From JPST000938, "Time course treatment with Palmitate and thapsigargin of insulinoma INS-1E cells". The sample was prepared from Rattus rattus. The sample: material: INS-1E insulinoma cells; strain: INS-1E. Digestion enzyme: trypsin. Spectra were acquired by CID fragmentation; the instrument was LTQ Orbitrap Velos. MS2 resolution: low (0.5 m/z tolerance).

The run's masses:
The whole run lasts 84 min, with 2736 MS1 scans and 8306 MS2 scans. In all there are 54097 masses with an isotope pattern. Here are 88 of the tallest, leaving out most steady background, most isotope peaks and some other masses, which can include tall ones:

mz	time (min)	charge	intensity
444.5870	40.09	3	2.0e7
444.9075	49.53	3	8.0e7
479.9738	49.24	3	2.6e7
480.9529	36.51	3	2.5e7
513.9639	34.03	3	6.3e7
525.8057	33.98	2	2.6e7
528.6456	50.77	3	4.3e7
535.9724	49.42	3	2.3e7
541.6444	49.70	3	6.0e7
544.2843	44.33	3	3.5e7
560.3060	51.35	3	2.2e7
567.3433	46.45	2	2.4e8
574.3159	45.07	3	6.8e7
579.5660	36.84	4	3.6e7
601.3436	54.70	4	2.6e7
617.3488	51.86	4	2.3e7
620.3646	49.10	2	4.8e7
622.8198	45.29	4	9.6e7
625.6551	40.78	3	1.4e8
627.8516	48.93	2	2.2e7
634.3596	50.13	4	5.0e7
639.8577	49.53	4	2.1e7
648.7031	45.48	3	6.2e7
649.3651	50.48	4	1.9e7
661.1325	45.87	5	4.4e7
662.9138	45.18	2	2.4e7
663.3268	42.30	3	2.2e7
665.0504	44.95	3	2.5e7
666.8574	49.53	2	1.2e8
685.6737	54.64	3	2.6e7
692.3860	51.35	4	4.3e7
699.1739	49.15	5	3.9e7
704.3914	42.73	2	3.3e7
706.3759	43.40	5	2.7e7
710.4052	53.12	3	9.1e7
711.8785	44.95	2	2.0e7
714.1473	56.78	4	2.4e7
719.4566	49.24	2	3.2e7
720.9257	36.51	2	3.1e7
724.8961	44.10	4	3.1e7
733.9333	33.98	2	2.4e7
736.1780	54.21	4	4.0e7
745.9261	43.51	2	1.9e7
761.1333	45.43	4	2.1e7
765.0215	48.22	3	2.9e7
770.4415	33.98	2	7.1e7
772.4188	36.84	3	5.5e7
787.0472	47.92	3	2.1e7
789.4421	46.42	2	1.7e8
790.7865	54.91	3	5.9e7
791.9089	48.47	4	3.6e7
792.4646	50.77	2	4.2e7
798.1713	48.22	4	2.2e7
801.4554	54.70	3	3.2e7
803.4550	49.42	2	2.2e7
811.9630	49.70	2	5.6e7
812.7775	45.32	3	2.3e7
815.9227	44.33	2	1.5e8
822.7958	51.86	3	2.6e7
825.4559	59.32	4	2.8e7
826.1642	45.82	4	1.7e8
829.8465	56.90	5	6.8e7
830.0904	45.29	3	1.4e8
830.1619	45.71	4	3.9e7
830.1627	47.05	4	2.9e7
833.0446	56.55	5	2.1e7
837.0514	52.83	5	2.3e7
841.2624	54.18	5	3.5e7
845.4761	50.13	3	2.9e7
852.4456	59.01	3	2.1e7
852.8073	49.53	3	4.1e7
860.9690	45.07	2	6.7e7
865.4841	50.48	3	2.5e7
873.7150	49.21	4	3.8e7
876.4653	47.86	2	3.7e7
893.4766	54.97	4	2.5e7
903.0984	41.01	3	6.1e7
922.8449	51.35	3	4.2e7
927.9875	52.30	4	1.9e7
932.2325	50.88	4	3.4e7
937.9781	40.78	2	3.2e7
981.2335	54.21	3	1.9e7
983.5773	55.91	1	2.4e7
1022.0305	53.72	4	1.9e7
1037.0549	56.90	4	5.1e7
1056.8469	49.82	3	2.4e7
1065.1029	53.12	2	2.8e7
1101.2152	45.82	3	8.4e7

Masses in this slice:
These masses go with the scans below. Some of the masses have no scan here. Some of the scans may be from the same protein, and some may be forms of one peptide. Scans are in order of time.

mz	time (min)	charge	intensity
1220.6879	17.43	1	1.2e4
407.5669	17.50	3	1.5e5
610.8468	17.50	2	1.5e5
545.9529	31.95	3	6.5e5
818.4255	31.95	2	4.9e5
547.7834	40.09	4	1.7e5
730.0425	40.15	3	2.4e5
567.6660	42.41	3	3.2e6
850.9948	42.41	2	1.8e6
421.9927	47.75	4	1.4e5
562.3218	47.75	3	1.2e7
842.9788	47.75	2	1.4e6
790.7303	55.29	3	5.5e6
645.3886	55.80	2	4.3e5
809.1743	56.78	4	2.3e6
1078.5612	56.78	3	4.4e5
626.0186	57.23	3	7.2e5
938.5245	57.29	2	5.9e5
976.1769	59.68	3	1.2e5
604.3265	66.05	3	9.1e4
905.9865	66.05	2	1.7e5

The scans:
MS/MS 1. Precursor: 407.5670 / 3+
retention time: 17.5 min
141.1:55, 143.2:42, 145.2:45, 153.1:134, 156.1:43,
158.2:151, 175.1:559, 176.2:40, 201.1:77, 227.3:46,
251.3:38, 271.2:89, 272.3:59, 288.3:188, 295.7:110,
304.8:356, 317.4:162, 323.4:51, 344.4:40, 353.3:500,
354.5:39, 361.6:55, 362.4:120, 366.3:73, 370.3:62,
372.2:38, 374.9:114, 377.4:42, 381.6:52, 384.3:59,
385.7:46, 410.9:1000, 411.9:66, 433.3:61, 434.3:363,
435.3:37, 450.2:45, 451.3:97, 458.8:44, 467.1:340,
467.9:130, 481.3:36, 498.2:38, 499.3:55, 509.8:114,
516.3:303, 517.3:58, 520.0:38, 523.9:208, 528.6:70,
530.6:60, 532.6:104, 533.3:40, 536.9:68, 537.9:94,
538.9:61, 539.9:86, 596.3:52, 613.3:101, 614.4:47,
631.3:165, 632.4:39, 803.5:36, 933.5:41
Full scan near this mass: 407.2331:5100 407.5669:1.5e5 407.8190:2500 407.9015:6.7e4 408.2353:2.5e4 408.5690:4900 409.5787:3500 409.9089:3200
Candidates, best first: {"[iTRAQ8plex]-ERDDILR": "95%"}
Explained peaks: 158.2 = y(1)-NH3, 175.1 = y(1), 201.1 = y(3)(2+), 271.2 = y(2)-NH3, 288.3 = y(2), 295.7 = b(2)(2+), 353.3 = b(3)(2+), 384.3 = y(3)-NH3, 410.9 = b(4)(2+), 434.3 = b(1), 435.3 = b(1)+i, 467.1 = b(5)(2+), 499.3 = y(4)-NH3, 516.3 = y(4), 517.3 = y(4)+i, 523.9 = b(6)(2+), 613.3 = y(5)-H2O, 614.4 = y(5)-H2O+i, 631.3 = y(5), 632.4 = y(5)+i, 933.5 = b(5)

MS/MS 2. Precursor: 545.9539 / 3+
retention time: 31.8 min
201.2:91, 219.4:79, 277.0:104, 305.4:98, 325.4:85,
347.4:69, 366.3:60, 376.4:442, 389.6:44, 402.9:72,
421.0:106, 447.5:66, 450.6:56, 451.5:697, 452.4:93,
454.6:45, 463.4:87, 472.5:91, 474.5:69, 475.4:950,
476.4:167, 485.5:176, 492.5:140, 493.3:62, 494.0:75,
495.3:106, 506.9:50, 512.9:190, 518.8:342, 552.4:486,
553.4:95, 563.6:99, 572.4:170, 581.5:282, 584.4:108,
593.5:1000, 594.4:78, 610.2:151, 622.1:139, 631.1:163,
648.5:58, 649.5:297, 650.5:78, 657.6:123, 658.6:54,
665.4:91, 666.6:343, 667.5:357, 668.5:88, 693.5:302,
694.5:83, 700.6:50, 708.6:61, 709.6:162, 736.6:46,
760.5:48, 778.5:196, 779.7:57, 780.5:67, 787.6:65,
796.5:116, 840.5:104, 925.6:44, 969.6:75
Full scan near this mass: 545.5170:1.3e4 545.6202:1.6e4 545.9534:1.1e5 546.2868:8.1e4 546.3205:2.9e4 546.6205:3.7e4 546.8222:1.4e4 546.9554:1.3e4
Candidates, best first: {"[iTRAQ8plex]-AVW[Dioxidation]M[Oxidation]EDTK[iTRAQ8plex]": "90%"}
Explained peaks: 277.0 = y(2)(2+), 376.4 = b(1), 421.0 = b(4)(2+), 447.5 = a(2), 451.5 = y(1), 452.4 = y(1)+i, 463.4 = y(5)-H2O(2+), 472.5 = y(5)(2+), 475.4 = b(2), 476.4 = b(2)+i, 485.5 = b(5)(2+), 552.4 = y(2), 553.4 = y(2)+i, 572.4 = y(6)-H2O(2+), 581.5 = y(6)(2+), 584.4 = b(7)-H2O(2+), 593.5 = b(7)(2+), 622.1 = y(7)-H2O(2+), 631.1 = y(7)(2+), 649.5 = y(3)-H2O, 667.5 = y(3), 668.5 = y(3)+i, 693.5 = b(3), 694.5 = b(3)+i, 778.5 = y(4)-H2O, 779.7 = y(4)-H2O+i, 796.5 = y(4), 840.5 = b(4), 925.6 = y(5)-H2O, 969.6 = b(5)

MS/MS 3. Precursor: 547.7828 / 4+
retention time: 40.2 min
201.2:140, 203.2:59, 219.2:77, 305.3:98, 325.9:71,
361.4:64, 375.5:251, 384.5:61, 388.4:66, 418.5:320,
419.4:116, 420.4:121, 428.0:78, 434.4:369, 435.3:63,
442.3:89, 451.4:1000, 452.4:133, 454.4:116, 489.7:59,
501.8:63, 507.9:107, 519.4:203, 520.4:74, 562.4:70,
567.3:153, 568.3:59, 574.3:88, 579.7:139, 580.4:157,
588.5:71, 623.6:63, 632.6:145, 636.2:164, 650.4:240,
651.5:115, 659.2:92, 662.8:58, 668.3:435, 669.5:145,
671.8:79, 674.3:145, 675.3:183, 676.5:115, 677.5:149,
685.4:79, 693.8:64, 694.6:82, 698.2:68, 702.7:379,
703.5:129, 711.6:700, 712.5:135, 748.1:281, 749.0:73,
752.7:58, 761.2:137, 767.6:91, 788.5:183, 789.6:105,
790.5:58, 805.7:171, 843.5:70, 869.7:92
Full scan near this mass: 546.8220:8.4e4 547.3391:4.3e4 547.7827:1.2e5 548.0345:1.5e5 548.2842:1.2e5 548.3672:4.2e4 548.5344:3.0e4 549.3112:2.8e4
Candidates, best first: {"[iTRAQ8plex]-DFTVSALHGDM[Oxidation]DQK[iTRAQ8plex]": "99%"}
Explained peaks: 420.4 = b(1), 434.4 = y(1)-NH3, 435.3 = y(1)-NH3+i, 451.4 = y(1), 452.4 = y(1)+i, 562.4 = y(2)-NH3, 567.3 = b(2), 568.3 = b(2)+i, 588.5 = b(8)(2+), 632.6 = y(8)(2+), 650.4 = b(3)-H2O, 651.5 = b(3)-H2O+i, 668.3 = b(3) or y(9)(2+), 674.3 = b(10)(2+), 694.6 = y(3), 711.6 = y(10)(2+), 748.1 = b(11)(2+), 761.2 = y(11)(2+), 767.6 = b(4), 805.7 = b(12)(2+), 869.7 = b(13)(2+)

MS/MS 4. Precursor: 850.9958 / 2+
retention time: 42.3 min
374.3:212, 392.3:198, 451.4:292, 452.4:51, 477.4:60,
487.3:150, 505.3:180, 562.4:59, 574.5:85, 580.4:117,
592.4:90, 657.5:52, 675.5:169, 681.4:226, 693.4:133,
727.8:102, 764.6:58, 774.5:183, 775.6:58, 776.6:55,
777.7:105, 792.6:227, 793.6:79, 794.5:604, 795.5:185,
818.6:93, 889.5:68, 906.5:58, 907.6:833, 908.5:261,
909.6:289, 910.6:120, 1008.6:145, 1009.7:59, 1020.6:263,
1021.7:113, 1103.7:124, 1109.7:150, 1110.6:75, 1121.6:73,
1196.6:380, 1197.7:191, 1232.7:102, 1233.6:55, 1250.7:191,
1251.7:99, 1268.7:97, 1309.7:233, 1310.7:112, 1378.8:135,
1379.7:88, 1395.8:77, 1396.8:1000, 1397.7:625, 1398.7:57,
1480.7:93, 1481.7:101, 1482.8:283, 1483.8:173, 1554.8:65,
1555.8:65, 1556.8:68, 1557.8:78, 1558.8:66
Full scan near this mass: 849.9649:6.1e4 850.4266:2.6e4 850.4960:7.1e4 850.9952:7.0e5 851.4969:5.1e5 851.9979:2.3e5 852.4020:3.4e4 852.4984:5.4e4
Candidates, best first: {"[iTRAQ8plex]-SISTVDLTEK[iTRAQ8plex]": "99%"}
Explained peaks: 392.3 = b(1), 451.4 = y(1), 452.4 = y(1)+i, 477.4 = a(2), 487.3 = b(2)-H2O, 505.3 = b(2), 562.4 = y(2)-H2O, 574.5 = b(3)-H2O, 580.4 = y(2), 592.4 = b(3), 675.5 = b(4)-H2O, 681.4 = y(3), 693.4 = b(4), 774.5 = b(5)-H2O, 775.6 = b(5)-H2O+i, 792.6 = b(5), 793.6 = b(5)+i, 794.5 = y(4), 795.5 = y(4)+i, 889.5 = b(6)-H2O, 907.6 = b(6), 908.5 = b(6)+i, 909.6 = y(5), 910.6 = y(5)+i, 1008.6 = y(6), 1009.7 = y(6)+i, 1020.6 = b(7), 1021.7 = b(7)+i, 1103.7 = b(8)-H2O, 1109.7 = y(7), 1110.6 = y(7)+i, 1121.6 = b(8), 1196.6 = y(8), 1197.7 = y(8)+i, 1232.7 = b(9)-H2O, 1233.6 = b(9)-H2O+i, 1250.7 = b(9), 1251.7 = b(9)+i, 1309.7 = y(9), 1310.7 = y(9)+i

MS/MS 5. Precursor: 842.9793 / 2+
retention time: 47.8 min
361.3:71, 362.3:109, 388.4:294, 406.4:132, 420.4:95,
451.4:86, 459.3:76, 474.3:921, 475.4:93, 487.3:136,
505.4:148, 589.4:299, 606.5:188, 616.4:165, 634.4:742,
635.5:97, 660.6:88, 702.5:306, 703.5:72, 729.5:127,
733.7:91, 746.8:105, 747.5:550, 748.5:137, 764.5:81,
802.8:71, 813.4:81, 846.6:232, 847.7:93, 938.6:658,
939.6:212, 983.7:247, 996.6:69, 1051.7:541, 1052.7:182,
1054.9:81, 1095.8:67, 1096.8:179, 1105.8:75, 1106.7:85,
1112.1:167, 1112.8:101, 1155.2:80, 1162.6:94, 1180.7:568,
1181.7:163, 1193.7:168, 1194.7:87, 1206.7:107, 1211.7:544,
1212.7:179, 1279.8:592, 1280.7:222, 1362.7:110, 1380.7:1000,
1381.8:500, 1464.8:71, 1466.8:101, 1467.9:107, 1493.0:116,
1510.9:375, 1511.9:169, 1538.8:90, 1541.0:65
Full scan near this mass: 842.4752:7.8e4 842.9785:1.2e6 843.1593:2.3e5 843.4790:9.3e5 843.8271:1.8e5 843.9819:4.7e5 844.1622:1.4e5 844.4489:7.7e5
Candidates, best first: {"[iTRAQ8plex]-TVEIVHIDIADR": "99%"}
Explained peaks: 361.3 = y(3), 406.4 = b(1), 420.4 = y(7)(2+), 474.3 = y(4), 475.4 = y(4)+i, 487.3 = b(2)-H2O, 505.4 = b(2), 589.4 = y(5), 606.5 = a(3), 616.4 = b(3)-H2O, 634.4 = b(3), 635.5 = b(3)+i, 702.5 = y(6), 703.5 = y(6)+i, 729.5 = b(4)-H2O, 747.5 = b(4), 748.5 = b(4)+i, 846.6 = b(5), 847.7 = b(5)+i, 938.6 = y(8), 939.6 = y(8)+i, 983.7 = b(6), 1051.7 = y(9), 1052.7 = y(9)+i, 1096.8 = b(7), 1180.7 = y(10), 1181.7 = y(10)+i, 1193.7 = b(8)-H2O, 1194.7 = b(8)-H2O+i, 1211.7 = b(8), 1212.7 = b(8)+i, 1279.8 = y(11), 1280.7 = y(11)+i, 1493.0 = b(11)-H2O, 1510.9 = b(11), 1511.9 = b(11)+i

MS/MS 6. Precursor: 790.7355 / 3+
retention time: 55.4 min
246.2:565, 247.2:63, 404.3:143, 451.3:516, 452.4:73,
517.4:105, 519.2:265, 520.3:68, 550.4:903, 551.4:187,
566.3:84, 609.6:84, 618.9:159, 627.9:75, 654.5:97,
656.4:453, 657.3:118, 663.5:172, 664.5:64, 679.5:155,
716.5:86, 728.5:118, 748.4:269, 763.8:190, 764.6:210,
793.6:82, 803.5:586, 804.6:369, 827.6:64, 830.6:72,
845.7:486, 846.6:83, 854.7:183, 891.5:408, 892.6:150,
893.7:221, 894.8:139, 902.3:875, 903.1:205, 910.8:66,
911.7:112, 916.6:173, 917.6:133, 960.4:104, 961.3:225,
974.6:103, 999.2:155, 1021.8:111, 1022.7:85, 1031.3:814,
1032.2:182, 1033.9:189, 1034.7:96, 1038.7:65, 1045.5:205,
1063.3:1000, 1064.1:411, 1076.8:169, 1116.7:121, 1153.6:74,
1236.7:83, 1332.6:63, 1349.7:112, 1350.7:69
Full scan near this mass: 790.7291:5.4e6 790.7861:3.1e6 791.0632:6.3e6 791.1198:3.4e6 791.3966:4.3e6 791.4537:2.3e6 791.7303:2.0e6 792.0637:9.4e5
Candidates, best first: {"[iTRAQ8plex]-NM[Oxidation]LLVM[Oxidation]DTAEIFHSADAR": "90%"}
Explained peaks: 246.2 = y(2), 519.2 = y(5), 520.3 = y(5)+i, 566.3 = b(2), 609.6 = y(11)(2+), 627.9 = b(8)(2+), 654.5 = b(9)-H2O(2+), 656.4 = y(6), 657.3 = y(6)+i, 663.5 = b(9)(2+), 679.5 = b(3), 803.5 = y(7), 804.6 = y(7)+i, 891.5 = b(5), 892.6 = b(5)+i, 916.6 = y(8), 1038.7 = b(6), 1045.5 = y(9), 1063.3 = b(16)(2+), 1116.7 = y(10), 1153.6 = b(7), 1236.7 = b(8)-H2O, 1332.6 = y(12)

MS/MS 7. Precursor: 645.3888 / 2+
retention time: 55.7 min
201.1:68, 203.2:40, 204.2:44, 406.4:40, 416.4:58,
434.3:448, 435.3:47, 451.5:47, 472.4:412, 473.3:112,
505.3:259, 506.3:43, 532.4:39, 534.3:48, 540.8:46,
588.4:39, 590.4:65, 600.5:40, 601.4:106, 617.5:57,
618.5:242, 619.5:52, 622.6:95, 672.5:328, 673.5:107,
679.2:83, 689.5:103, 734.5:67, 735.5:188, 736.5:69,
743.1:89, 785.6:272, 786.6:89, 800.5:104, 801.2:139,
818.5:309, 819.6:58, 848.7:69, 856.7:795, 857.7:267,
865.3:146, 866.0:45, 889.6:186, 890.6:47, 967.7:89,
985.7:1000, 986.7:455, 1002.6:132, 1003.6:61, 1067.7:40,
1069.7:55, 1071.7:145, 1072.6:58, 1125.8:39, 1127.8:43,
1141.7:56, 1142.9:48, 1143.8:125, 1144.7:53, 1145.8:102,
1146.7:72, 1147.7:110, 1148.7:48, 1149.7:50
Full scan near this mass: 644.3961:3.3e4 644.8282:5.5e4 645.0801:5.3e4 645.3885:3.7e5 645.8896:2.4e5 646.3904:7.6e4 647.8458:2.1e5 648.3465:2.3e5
Candidates, best first: {"[iTRAQ8plex]-EAIAEALLR": "99%"}
Explained peaks: 406.4 = a(1), 434.3 = b(1), 435.3 = b(1)+i, 472.4 = y(4), 473.3 = y(4)+i, 505.3 = b(2), 506.3 = b(2)+i, 590.4 = a(3), 600.5 = b(3)-H2O, 601.4 = y(5), 618.5 = b(3), 619.5 = b(3)+i, 672.5 = y(6), 673.5 = y(6)+i, 689.5 = b(4), 785.6 = y(7), 786.6 = y(7)+i, 800.5 = b(5)-H2O, 818.5 = b(5), 819.6 = b(5)+i, 856.7 = y(8), 857.7 = y(8)+i, 889.6 = b(6), 890.6 = b(6)+i, 1002.6 = b(7), 1003.6 = b(7)+i

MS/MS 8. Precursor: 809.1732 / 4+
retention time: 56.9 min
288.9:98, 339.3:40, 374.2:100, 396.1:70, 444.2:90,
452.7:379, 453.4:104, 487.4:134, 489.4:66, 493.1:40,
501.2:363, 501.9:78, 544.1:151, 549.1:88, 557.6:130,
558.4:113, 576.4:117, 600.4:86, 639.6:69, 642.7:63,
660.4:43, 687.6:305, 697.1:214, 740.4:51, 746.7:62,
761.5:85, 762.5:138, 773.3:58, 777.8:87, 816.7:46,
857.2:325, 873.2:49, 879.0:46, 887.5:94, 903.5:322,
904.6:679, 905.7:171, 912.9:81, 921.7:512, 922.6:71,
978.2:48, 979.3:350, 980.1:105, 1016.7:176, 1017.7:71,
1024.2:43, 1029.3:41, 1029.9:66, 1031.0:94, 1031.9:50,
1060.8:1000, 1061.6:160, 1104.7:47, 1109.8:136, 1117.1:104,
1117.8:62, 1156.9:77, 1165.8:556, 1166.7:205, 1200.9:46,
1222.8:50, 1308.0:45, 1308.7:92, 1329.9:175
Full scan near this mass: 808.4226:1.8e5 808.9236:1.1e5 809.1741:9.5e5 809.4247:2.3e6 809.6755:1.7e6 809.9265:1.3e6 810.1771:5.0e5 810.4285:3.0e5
Candidates, best first: {"[iTRAQ8plex]-RDTINPLYDETFRYEISESLLAQR": "99%"}
Explained peaks: 288.9 = b(2)(2+), 339.3 = b(3)(2+), 374.2 = y(3), 452.7 = b(5)(2+) or y(8)(2+), 487.4 = y(4), 501.2 = b(6)(2+), 576.4 = b(2), 600.4 = y(5), 639.6 = b(8)(2+), 660.4 = b(3)-NH3, 687.6 = y(6), 697.1 = b(9)(2+) or b(14)(3+), 761.5 = b(10)(2+), 762.5 = a(4), 777.8 = y(19)(3+) or b(16)(3+), 816.7 = y(7), 857.2 = y(14)(2+), 887.5 = b(5)-NH3, 903.5 = y(8), 904.6 = b(5), 905.7 = b(5)+i, 921.7 = y(15)(2+), 979.3 = y(16)(2+), 1016.7 = y(9), 1017.7 = y(9)+i, 1060.8 = y(17)(2+), 1109.8 = b(15)(2+), 1117.1 = y(18)(2+), 1165.8 = y(19)(2+), 1222.8 = y(20)(2+), 1308.7 = y(11), 1329.9 = y(22)(2+)

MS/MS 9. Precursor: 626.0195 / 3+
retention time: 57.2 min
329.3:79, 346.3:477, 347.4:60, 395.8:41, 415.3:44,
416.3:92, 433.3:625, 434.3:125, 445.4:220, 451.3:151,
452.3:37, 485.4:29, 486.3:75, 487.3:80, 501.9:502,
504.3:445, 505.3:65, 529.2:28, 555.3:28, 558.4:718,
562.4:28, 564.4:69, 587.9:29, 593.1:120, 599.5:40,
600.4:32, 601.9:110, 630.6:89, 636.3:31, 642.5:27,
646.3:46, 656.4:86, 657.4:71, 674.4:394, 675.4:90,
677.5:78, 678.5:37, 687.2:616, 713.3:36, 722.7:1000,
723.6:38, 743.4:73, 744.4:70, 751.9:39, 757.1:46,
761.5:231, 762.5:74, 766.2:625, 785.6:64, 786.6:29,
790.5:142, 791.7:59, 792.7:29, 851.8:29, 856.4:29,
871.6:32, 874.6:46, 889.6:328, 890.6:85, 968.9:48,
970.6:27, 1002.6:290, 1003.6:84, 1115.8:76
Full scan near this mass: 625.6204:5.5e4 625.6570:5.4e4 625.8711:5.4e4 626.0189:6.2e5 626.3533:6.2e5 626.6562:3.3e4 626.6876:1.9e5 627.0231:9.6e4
Candidates, best first: {"[iTRAQ8plex]-ENEIVLLSGLASGNR": "99%"}
Explained peaks: 346.3 = y(3), 415.3 = y(4)-H2O, 416.3 = y(4)-NH3, 433.3 = y(4), 445.4 = b(5)(2+), 486.3 = y(5)-H2O, 487.3 = y(5)-NH3, 501.9 = b(6)(2+), 504.3 = y(5), 505.3 = y(5)+i, 558.4 = b(7)(2+), 593.1 = b(8)-H2O(2+), 599.5 = y(6)-H2O, 601.9 = b(8)(2+), 630.6 = b(9)(2+), 674.4 = y(7), 675.4 = y(7)+i, 677.5 = b(3), 678.5 = b(3)+i, 687.2 = b(10)(2+), 722.7 = b(11)(2+), 761.5 = y(8), 766.2 = b(12)(2+), 790.5 = b(4), 871.6 = b(5)-H2O, 874.6 = y(9), 889.6 = b(5), 890.6 = b(5)+i, 970.6 = y(10)-NH3, 1002.6 = b(6), 1003.6 = b(6)+i, 1115.8 = b(7)

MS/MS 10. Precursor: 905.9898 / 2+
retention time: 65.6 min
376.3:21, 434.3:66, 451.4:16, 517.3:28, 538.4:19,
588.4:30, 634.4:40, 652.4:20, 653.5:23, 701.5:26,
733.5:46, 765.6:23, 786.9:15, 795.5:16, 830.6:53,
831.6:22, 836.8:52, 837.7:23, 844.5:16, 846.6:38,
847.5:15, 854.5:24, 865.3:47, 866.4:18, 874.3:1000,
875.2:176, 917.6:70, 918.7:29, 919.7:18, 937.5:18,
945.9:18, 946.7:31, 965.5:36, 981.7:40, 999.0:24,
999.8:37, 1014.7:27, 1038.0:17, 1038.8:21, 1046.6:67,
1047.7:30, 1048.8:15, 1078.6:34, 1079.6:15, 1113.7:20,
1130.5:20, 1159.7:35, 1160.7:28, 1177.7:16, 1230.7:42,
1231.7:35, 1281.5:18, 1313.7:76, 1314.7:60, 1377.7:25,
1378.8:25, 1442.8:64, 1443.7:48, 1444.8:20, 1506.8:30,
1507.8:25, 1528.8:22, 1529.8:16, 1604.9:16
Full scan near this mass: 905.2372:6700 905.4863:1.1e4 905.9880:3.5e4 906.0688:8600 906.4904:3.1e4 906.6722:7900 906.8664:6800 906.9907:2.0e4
Candidates, best first: {"[iTRAQ8plex]-EM[Oxidation]ALEAIVQLW[Dioxidation]R": "35%"}
Explained peaks: 434.3 = b(1), 652.4 = b(3), 733.5 = y(5), 765.6 = b(4), 846.6 = y(6), 847.5 = y(6)+i, 917.6 = y(7), 918.7 = y(7)+i, 965.5 = b(6), 1046.6 = y(8), 1047.7 = y(8)+i, 1078.6 = b(7), 1079.6 = b(7)+i, 1177.7 = b(8), 1230.7 = y(10), 1231.7 = y(10)+i, 1377.7 = y(11), 1378.8 = y(11)+i

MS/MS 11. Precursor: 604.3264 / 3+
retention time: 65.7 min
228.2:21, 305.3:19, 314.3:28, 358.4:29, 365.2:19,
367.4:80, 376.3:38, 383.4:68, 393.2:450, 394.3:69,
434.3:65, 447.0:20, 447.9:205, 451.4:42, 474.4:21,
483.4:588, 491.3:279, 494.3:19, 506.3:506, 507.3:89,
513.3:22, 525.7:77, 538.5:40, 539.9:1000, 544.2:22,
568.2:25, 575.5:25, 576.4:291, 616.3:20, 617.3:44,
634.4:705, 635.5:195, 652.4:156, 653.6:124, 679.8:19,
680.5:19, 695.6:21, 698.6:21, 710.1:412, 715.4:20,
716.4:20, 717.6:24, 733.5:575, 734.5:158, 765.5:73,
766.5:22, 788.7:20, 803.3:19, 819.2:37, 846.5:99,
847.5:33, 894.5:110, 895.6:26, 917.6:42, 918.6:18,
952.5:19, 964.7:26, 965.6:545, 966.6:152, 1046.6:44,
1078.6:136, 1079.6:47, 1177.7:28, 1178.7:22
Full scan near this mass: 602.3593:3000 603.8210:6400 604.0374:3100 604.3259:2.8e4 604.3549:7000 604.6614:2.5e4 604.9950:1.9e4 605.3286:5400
Candidates, best first: {"[iTRAQ8plex]-EM[Oxidation]ALEAIVQLW[Dioxidation]R": "90%"}
Explained peaks: 367.4 = y(5)(2+), 376.3 = y(2)-NH3, 393.2 = y(2), 394.3 = y(2)+i, 434.3 = b(1), 447.9 = b(5)(2+), 474.4 = b(6)-H2O(2+), 483.4 = b(6)(2+), 506.3 = y(3), 507.3 = y(3)+i, 539.9 = b(7)(2+), 617.3 = y(4)-NH3, 634.4 = y(4), 635.5 = y(4)+i, 652.4 = b(3), 710.1 = b(10)(2+), 733.5 = y(5), 734.5 = y(5)+i, 765.5 = b(4), 766.5 = b(4)+i, 846.5 = y(6), 847.5 = y(6)+i, 894.5 = b(5), 895.6 = b(5)+i, 917.6 = y(7), 918.6 = y(7)+i, 965.6 = b(6), 966.6 = b(6)+i, 1046.6 = y(8), 1078.6 = b(7), 1079.6 = b(7)+i, 1177.7 = b(8), 1178.7 = b(8)+i

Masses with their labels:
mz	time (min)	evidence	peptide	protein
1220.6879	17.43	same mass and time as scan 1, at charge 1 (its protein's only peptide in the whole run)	[iTRAQ8plex]-ERDDILR	Vcl (rests on one peptide)
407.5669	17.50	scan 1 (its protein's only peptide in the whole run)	[iTRAQ8plex]-ERDDILR	Vcl (rests on one peptide)
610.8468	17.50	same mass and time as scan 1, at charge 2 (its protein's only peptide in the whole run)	[iTRAQ8plex]-ERDDILR	Vcl (rests on one peptide)
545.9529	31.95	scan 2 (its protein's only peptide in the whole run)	[iTRAQ8plex]-AVW[Dioxidation]M[Oxidation]EDTK[iTRAQ8plex]	Acot9 (rests on one peptide)
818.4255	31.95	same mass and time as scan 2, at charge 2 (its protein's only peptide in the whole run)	[iTRAQ8plex]-AVW[Dioxidation]M[Oxidation]EDTK[iTRAQ8plex]	Acot9 (rests on one peptide)
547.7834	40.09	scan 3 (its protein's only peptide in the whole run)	[iTRAQ8plex]-DFTVSALHGDM[Oxidation]DQK[iTRAQ8plex]	Eif4a2 (rests on one peptide)
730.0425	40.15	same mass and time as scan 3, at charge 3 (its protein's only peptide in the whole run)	[iTRAQ8plex]-DFTVSALHGDM[Oxidation]DQK[iTRAQ8plex]	Eif4a2 (rests on one peptide)
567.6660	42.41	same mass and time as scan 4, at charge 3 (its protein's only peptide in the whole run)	[iTRAQ8plex]-SISTVDLTEK[iTRAQ8plex]	Baiap2l1 (rests on one peptide)
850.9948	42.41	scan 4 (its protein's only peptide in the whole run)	[iTRAQ8plex]-SISTVDLTEK[iTRAQ8plex]	Baiap2l1 (rests on one peptide)
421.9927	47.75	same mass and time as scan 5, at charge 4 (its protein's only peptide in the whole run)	[iTRAQ8plex]-TVEIVHIDIADR	Pitpnb (rests on one peptide)
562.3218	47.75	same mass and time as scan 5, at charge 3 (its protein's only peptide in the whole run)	[iTRAQ8plex]-TVEIVHIDIADR	Pitpnb (rests on one peptide)
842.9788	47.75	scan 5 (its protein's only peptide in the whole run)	[iTRAQ8plex]-TVEIVHIDIADR	Pitpnb (rests on one peptide)
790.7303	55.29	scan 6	[iTRAQ8plex]-NM[Oxidation]LLVM[Oxidation]DTAEIFHSADAR	Gbf1
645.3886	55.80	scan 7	[iTRAQ8plex]-EAIAEALLR	Sphkap
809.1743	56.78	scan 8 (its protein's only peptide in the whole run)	[iTRAQ8plex]-RDTINPLYDETFRYEISESLLAQR	Sytl4 (rests on one peptide)
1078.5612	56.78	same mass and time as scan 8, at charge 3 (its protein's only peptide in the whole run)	[iTRAQ8plex]-RDTINPLYDETFRYEISESLLAQR	Sytl4 (rests on one peptide)
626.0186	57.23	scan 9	[iTRAQ8plex]-ENEIVLLSGLASGNR	Sphkap
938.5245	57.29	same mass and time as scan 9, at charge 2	[iTRAQ8plex]-ENEIVLLSGLASGNR	Sphkap
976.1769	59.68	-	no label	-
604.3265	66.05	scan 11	[iTRAQ8plex]-EM[Oxidation]ALEAIVQLW[Dioxidation]R	Gbf1
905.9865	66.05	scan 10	[iTRAQ8plex]-EM[Oxidation]ALEAIVQLW[Dioxidation]R (only a guess)	Gbf1, if the peptide is right

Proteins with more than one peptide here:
- Scans 6 and 11: 2 peptides of Golgi brefeldin A resistant guanine nucleotide exchange factor 1 (Gbf1, F1M8X9, Rattus norvegicus). These scans cover residues 520-531 and 1676-1693 of its 1862 residues. Scan 10 may belong here too.
- Scans 7 and 9: 2 peptides of A-kinase anchor protein SPHKAP (Sphkap, P0C6C0, Rattus norvegicus). These scans cover residues 123-137 and 609-617 of its 1683 residues.